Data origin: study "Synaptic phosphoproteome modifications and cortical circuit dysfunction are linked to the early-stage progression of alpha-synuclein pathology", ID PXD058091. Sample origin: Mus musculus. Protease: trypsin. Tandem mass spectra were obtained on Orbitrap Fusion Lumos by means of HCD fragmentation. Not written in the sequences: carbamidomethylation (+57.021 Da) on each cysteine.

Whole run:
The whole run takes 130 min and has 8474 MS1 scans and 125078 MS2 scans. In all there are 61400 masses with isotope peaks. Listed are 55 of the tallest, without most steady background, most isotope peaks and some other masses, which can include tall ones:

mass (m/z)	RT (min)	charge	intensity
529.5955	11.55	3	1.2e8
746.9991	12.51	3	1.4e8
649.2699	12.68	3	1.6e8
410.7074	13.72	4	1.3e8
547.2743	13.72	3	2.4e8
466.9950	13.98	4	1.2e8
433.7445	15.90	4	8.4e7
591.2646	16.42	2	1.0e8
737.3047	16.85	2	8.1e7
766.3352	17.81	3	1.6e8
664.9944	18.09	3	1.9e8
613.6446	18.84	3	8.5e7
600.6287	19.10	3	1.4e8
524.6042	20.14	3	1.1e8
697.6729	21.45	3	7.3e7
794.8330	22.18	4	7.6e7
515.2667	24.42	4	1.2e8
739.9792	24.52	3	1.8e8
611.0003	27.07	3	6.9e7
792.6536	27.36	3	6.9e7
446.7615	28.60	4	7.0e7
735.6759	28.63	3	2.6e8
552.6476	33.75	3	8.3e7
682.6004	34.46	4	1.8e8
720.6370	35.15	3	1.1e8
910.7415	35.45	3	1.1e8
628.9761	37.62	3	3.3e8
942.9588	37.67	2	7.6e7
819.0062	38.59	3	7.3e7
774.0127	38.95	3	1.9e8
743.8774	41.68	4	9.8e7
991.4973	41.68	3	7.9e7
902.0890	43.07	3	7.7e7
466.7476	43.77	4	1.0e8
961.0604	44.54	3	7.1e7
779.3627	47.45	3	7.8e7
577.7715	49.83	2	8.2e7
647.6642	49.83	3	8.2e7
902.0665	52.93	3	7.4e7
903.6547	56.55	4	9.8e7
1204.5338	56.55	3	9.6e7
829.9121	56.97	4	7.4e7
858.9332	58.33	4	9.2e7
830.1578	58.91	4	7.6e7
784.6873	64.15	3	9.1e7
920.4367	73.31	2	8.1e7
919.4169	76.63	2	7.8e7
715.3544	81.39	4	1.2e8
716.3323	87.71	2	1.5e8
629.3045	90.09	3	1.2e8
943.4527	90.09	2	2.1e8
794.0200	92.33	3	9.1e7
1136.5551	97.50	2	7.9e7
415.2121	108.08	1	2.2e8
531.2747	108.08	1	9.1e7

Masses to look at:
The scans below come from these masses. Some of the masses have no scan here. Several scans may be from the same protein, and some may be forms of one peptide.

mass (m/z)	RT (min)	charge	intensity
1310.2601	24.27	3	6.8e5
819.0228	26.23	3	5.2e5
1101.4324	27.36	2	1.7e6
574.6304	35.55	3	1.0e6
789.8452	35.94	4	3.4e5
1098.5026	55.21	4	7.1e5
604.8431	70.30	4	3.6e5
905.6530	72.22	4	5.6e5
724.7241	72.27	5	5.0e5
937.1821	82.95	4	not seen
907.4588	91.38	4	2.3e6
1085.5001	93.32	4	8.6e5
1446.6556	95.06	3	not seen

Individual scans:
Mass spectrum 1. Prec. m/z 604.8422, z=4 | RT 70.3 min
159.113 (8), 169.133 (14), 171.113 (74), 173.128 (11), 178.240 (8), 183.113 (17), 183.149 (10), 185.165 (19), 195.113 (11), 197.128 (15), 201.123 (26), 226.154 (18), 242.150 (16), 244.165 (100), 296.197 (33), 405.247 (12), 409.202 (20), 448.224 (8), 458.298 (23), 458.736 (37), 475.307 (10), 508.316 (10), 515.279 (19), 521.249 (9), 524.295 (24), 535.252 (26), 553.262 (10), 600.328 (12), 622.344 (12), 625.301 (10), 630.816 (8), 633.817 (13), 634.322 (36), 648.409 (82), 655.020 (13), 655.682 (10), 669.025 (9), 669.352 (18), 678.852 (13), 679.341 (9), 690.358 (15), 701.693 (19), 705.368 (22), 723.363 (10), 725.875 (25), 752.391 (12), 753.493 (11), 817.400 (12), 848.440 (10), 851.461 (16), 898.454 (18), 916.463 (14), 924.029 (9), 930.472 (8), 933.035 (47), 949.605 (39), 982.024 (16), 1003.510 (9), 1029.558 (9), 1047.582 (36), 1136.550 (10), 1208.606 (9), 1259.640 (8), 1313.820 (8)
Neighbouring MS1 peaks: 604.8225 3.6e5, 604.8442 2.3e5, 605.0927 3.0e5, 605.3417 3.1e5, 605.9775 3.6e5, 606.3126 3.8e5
Peak annotations: 458.298: y4; 625.301: y5; 851.461: y7; 1047.582: y9; 524.295: y9^2; 982.024: y17^2; 655.020: y17^3; 171.113: b2; 242.150: b3; 753.493: y7-H3PO4; 949.605: y9-H3PO4; 475.307: y9-H3PO4^2; 1313.820: y12-H3PO4; 933.035: y17-H3PO4^2; 296.197: internal VPV
Call: AVAVLPTTHN(+0.98)HKVPVLIS(+79.97)PTLK [90%]

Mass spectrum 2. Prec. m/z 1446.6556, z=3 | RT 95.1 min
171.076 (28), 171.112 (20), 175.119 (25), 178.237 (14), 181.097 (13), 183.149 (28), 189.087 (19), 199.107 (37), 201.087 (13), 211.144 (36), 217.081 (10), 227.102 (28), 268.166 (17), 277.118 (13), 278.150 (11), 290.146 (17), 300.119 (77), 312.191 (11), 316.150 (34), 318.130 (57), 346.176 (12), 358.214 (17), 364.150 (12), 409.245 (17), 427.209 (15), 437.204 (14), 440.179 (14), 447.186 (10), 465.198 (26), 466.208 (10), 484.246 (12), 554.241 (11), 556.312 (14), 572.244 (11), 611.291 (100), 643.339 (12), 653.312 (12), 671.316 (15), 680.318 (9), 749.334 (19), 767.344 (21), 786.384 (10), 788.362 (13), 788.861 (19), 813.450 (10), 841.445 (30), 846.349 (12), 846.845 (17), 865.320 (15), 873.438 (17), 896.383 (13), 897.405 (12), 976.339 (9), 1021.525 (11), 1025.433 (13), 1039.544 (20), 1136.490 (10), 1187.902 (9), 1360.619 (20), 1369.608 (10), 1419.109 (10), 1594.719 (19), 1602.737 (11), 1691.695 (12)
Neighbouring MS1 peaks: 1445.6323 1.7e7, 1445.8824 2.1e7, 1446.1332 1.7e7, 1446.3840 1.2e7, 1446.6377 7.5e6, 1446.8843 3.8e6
Peak annotations: 175.119: y1; 290.146: y2; 427.209: y3; 611.291: y5; 865.320: y7; 1691.695: y14; 846.349: y14^2; 189.087: b2; 318.130: b3; 465.198: b4; 873.438: b8; 680.318: y6-H3PO4; 767.344: y7-H3PO4; 896.383: y8-H3PO4; 1025.433: y9-H3PO4; 171.076: b2-H2O; 300.119: b3-H2O; 447.186: b4-H2O; 437.204: a4; 171.112: internal VA; 181.097: internal PT-H2O; 183.149: internal PL-CO; 199.107: internal PT; 211.144: internal PL; 217.081: internal SE; 227.102: internal EP; 268.166: internal GPL; 277.118: internal EF; 312.191: internal TPL; 346.176: internal FPT; 358.214: internal PLF; 364.150: internal SEF; 409.245: internal PTPL; 556.312: internal PTPLF; 846.845: y14^2 M+1
Call: TSEFPTPLFSGPLEPVACGSVISEGSPLTEQEESS(+79.97)PSHDR [85%]

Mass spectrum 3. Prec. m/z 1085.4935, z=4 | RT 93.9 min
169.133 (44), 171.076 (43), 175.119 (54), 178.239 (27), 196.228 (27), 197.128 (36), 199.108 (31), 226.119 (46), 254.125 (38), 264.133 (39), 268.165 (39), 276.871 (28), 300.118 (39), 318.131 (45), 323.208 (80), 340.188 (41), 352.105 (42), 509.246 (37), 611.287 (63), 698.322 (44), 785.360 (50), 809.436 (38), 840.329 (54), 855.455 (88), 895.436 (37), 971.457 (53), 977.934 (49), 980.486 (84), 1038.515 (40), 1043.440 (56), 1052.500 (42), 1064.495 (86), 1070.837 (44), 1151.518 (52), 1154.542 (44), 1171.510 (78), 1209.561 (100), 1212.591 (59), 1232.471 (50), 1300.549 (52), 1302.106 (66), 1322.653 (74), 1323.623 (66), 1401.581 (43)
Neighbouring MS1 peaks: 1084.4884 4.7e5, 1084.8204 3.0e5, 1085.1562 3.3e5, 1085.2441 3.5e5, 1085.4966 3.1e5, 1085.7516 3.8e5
Peak annotations: 175.119: y1; 611.287: y5; 698.322: y6; 785.360: y7; 1043.440: y9; 1171.510: y10; 1300.549: y11; 1401.581: y12; 318.131: b3; 840.329: b7; 977.934: y18-NH3^2; 171.076: b2-H2O; 300.118: b3-H2O; 268.165: internal GPL; 340.188: internal PLE
Call: TSEFPT(+79.97)PLFSGPLEPVACGSVISEGSPLTEQEESSPSHDR via the M+1 peak [45%]; alternatively TSEFPTPLFS(+79.97)GPLEPVACGSVISEGSPLTEQEESSPSHDR via the M+1 peak [15%]; alternatively TSEFPTPLFSGPLEPVACGS(+79.97)VISEGSPLTEQEESSPSHDR via the M+1 peak [10%]; alternatively TSEFPTPLFSGPLEPVACGSVISEGS(+79.97)PLTEQEESSPSHDR via the M+1 peak [5%]

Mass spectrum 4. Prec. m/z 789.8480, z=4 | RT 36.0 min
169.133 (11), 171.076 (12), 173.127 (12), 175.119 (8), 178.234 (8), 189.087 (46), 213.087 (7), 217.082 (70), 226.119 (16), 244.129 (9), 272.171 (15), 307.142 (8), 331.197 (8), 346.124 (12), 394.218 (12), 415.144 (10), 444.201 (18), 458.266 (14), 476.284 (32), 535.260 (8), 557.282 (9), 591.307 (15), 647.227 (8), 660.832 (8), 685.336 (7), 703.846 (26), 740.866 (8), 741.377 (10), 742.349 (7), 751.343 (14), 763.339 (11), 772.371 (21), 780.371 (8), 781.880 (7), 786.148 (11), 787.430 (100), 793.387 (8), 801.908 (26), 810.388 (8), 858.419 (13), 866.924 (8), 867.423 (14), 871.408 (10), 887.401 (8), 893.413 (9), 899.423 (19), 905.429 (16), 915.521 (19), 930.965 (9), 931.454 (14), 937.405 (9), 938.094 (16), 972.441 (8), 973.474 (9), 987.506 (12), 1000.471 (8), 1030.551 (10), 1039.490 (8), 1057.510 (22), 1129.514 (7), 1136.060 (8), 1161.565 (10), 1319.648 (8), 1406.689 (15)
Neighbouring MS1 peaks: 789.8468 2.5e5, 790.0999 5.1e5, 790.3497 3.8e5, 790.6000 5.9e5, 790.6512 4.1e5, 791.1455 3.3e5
Peak annotations: 175.119: y1; 476.284: y4; 591.307: y5; 787.430: y7; 394.218: y7^2; 915.521: y8; 458.266: y8^2; 1030.551: y9; 1319.648: y12; 1406.689: y13; 703.846: y13^2; 801.908: y15^2; 972.441: y18^2; 217.082: b2; 346.124: b3; 189.087: a2; 213.087: internal PD; 244.129: internal DK; 415.144: internal PDSD
Call: SEEPDSDTKHSSSS(+79.97)PVSGTMDKPVDLSTR [60%]; alternatively SEEPDSDTKHSS(+79.97)SSPVSGTMDKPVDLSTR [10%]; alternatively SEEPDSDTKHSSS(+79.97)SPVSGTMDKPVDLSTR [10%]
Probable second peptide in the scan: QLQQQREEKEQHGLQLQGEVSQLHCK, 4+, precursor 790.40. Ions: 307.142: y2; 444.201: y3; 557.282: y4; 772.371: y6; 1057.510: y9

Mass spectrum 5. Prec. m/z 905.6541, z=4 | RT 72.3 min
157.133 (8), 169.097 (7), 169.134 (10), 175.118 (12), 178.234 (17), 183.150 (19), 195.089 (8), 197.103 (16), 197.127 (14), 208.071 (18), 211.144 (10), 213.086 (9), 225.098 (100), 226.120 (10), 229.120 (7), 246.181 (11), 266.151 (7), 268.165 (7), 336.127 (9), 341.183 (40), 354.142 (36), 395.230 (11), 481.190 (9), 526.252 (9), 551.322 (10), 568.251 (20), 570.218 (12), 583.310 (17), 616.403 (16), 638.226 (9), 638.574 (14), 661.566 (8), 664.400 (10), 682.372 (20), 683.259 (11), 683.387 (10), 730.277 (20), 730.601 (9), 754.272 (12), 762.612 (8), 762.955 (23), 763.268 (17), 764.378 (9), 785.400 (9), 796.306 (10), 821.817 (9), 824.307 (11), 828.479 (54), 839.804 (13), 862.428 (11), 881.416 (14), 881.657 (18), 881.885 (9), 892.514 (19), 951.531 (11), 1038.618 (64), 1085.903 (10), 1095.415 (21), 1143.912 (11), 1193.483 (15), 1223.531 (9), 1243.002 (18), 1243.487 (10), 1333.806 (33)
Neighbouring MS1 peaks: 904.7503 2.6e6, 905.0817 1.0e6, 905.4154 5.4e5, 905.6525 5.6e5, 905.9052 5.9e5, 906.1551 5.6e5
Peak annotations: 246.181: y2; 616.403: y5; 828.479: y7; 1038.618: y9; 1333.806: y12; 225.098: b2; 354.142: b3; 570.218: b5; 336.127: b3-H2O; 481.190: b10-H3PO4^2; 197.103: a2; 341.183: internal PDK; 551.322: internal PLPDK; 583.310: internal PDKIE; 664.400: internal PLPDKI; 682.372: internal PDKIEV
Call: SHETDGGS(+79.97)AHGDEEDDGPHFEPVVPLPDKIEVK [85%]

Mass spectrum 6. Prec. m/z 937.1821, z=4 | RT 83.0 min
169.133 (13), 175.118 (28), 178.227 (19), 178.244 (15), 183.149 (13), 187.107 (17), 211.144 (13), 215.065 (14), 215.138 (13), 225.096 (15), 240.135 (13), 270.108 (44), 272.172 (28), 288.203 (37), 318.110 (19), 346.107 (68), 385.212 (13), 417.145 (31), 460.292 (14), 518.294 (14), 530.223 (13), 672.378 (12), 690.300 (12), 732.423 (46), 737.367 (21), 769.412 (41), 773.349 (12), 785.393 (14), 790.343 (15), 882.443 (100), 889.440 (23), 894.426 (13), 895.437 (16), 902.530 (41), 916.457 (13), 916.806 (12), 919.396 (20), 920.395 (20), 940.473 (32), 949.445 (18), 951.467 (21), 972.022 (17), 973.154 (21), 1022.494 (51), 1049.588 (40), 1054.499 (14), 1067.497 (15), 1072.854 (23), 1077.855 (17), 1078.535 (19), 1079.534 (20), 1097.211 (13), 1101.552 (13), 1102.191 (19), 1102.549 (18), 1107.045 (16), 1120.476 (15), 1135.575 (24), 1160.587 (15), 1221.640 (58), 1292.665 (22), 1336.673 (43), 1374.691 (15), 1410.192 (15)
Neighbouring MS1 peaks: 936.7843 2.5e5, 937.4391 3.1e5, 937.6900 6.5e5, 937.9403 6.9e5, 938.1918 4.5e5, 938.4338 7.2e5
Peak annotations: 175.118: y1; 288.203: y2; 518.294: y4; 732.423: y6; 902.530: y8; 1049.588: y9; 1221.640: y11; 1336.673: y12; 737.367: y13^2; 894.426: y16^2; 215.065: b2; 346.107: b3; 417.145: b4; 785.393: y14-H2O^2; 1107.045: y20-NH3^2; 1292.665: y24-NH3^2; 318.110: a3
Call: (+42.01)-GDMANNS(+79.97)VAYSGVKNSLKEANHDGDFGITLTELR [55%]; alternatively (+42.01)-GDMANNSVAYS(+79.97)GVKNSLKEANHDGDFGITLTELR [15%]; alternatively (+42.01)-GDMANNSVAYSGVKNS(+79.97)LKEANHDGDFGITLTELR [10%]; alternatively (+42.01)-GDMANNSVAY(+79.97)SGVKNSLKEANHDGDFGITLTELR [10%]

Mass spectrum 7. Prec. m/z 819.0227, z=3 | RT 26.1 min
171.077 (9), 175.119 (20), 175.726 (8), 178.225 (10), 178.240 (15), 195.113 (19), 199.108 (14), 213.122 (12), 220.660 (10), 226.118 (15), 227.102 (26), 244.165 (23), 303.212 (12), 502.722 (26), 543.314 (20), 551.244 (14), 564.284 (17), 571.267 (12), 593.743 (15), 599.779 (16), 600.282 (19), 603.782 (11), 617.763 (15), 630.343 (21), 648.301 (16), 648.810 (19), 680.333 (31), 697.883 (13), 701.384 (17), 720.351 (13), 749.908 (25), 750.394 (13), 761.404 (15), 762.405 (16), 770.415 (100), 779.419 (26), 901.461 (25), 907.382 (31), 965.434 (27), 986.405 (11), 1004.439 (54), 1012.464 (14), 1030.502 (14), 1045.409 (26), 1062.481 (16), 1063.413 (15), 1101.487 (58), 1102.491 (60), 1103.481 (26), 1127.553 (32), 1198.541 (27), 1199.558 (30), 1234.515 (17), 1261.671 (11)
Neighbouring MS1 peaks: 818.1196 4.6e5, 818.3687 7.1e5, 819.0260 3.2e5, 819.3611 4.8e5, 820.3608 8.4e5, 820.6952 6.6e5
Peak annotations: 907.382: y8; 1004.439: y9; 502.722: y9^2; 1101.487: y10; 551.244: y10^2; 1198.541: y11; 599.779: y11^2; 648.301: y12^2; 1063.413: b9; 965.434: b9-H3PO4; 1045.409: b9-H2O; 1062.481: b10-H3PO4; 680.333: internal PPREEA; 600.282: y11^2 M+1; 1102.491: y10 M+1
Call: ESS(+79.97)PPREEAPPPPPPTEDSCAK [70%]; alternatively ES(+79.97)SPPREEAPPPPPPTEDSCAK [20%]

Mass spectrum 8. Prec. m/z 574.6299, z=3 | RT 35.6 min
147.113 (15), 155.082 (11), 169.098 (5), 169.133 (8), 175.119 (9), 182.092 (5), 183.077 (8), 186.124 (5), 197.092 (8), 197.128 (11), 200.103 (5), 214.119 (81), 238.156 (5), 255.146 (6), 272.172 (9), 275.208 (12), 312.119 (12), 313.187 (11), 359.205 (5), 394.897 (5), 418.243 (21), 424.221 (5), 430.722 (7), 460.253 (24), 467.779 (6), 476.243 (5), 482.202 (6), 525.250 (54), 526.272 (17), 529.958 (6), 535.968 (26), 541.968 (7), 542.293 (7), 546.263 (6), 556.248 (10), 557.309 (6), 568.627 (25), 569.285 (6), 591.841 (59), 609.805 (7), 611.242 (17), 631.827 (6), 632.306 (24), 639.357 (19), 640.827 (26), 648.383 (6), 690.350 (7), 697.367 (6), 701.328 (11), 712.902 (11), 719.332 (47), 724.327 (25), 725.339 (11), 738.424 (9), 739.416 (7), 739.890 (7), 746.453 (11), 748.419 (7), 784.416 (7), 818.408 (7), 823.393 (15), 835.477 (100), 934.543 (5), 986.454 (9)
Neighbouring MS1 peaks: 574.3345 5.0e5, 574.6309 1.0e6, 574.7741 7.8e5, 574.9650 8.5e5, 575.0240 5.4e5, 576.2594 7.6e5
Peak annotations: 147.113: y1; 275.208: y2; 746.453: y7; 640.827: y11^2; 697.367: y12^2; 200.103: b2; 724.327: b13^2; 526.272: y9-H2O^2; 591.841: y11-H3PO4^2; 631.827: y11-H2O^2; 632.306: y11-NH3^2; 648.383: y12-H3PO4^2; 712.902: y13-H3PO4^2; 748.419: y14-H3PO4^2; 182.092: b2-H2O; 183.077: b2-NH3; 312.119: b3-NH3; 424.221: b4-H2O; 541.968: p-H3PO4^3; 568.627: p-H2O^3
Call: QAELPNRS(+79.97)PGFGIKK [99%]
Probable second peptide in the scan: VNVPVIGGHAGK, 2+, precursor 574.33. Ions: 214.119: b2; 313.187: b3; 639.357: y7; 738.424: y8; 835.477: y9; 934.543: y10

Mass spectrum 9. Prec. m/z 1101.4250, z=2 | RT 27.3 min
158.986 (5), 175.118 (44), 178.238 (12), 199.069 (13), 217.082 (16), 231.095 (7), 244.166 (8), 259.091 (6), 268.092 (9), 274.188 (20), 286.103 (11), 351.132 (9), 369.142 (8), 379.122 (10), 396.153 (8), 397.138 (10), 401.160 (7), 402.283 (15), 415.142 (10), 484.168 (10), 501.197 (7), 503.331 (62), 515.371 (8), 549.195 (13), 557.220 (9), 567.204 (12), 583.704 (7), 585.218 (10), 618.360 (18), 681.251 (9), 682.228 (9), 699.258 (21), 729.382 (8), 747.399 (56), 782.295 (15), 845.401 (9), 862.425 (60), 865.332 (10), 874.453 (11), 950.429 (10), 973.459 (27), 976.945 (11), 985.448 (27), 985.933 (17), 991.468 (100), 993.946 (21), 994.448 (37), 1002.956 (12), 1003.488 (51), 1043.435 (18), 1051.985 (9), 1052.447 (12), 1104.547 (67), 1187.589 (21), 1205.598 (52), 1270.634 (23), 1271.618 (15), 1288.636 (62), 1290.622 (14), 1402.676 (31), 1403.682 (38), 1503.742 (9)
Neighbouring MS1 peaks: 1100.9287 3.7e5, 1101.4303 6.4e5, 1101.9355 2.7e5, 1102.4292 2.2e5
Peak annotations: 175.118: y1; 274.188: y2; 402.283: y3; 515.371: y4; 874.453: y7; 1003.488: y8; 1104.547: y9; 1205.598: y10; 1187.589: y10-H2O; 1288.636: y11-H3PO4; 1402.676: y12-H3PO4; 1052.447: p-H3PO4^2; 1403.682: y12-H3PO4 M+1
Call: GS(+79.97)TESCNT(+79.97)TTEDEDLKVR [30%]; alternatively GST(+79.97)ESCNT(+79.97)TTEDEDLKVR [25%]; alternatively GSTES(+79.97)CNT(+79.97)TTEDEDLKVR [25%]; alternatively GS(+79.97)TESCNTT(+79.97)TEDEDLKVR [5%]

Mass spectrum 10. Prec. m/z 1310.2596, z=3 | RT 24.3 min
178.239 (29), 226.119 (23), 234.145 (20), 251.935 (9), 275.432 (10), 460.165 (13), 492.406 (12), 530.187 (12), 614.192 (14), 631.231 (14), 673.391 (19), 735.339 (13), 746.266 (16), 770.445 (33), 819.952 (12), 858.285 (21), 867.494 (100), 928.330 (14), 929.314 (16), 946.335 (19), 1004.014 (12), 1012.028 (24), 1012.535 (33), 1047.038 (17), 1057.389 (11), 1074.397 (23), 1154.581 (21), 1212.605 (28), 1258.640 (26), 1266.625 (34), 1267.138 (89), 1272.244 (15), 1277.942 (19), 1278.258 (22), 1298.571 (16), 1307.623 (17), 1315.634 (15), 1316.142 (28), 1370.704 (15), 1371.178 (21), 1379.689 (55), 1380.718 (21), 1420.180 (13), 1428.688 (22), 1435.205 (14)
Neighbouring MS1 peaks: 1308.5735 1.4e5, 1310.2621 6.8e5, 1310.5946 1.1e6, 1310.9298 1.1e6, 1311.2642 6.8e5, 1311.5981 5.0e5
Peak annotations: 234.145: y2; 673.391: y6; 770.445: y7; 867.494: y8; 1012.028: y19^2; 1315.634: y24^2; 530.187: b6; 631.231: b7; 746.266: b8; 946.335: b10; 1074.397: b11; 1266.625: y24-H3PO4^2; 858.285: b9-NH3; 928.330: b10-H2O; 929.314: b10-NH3; 1057.389: b11-NH3; 460.165: internal ENTD; 1012.535: y19^2 M+1; 1316.142: y24^2 M+1
Call: DGGGENTDEAQPQPQSQS(+79.97)PSSNKRPSNSTPPPTQLSK [60%]; alternatively DGGGENTDEAQPQPQS(+79.97)QSPSSNKRPSNSTPPPTQLSK [15%]

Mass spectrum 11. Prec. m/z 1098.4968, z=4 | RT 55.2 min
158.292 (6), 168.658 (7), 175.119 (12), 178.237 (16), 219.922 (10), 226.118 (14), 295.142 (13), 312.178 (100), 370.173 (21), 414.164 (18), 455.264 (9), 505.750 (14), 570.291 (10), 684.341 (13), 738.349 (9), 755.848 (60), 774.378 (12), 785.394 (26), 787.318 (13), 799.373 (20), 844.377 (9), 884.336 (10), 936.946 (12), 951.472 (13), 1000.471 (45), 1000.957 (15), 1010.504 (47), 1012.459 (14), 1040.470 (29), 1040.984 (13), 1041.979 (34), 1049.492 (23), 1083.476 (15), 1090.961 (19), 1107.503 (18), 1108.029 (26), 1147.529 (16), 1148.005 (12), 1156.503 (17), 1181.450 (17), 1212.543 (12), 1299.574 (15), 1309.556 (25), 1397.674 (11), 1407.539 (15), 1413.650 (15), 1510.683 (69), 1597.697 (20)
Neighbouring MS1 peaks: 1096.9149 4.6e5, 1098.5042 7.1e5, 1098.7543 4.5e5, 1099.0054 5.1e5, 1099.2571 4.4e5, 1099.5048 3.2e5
Peak annotations: none
Call: no confident match

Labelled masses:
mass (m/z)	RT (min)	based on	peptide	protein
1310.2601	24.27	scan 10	DGGGENTDEAQPQPQSQS(+79.97)PSSNKRPSNSTPPPTQLSK (uncertain)	Ppp2r5d, if the peptide is right
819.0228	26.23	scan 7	ESS(+79.97)PPREEAPPPPPPTEDSCAK (site uncertain)	Satb2
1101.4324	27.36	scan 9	GS(+79.97)TESCNT(+79.97)TTEDEDLKVR (site uncertain)	Camk2g
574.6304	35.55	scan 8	QAELPNRS(+79.97)PGFGIKK	Prpf40b
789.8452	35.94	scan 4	SEEPDSDTKHSSSS(+79.97)PVSGTMDKPVDLSTR (uncertain)	Ranbp2, if the peptide is right
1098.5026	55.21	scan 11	no label	-
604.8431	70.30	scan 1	AVAVLPTTHN(+0.98)HKVPVLIS(+79.97)PTLK	Abl2
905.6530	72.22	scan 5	SHETDGGS(+79.97)AHGDEEDDGPHFEPVVPLPDKIEVK	Ranbp2
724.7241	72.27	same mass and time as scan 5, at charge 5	SHETDGGS(+79.97)AHGDEEDDGPHFEPVVPLPDKIEVK	Ranbp2
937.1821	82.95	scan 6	(+42.01)-GDMANNS(+79.97)VAYSGVKNSLKEANHDGDFGITLTELR (site uncertain)	Atp2b1
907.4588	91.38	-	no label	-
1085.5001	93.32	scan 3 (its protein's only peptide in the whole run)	TSEFPT(+79.97)PLFSGPLEPVACGSVISEGSPLTEQEESSPSHDR via the M+1 peak (only a guess)	Srpk2, if the peptide is right (rests on one peptide)
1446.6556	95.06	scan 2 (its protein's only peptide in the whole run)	TSEFPTPLFSGPLEPVACGSVISEGSPLTEQEESS(+79.97)PSHDR	Srpk2 (rests on one peptide)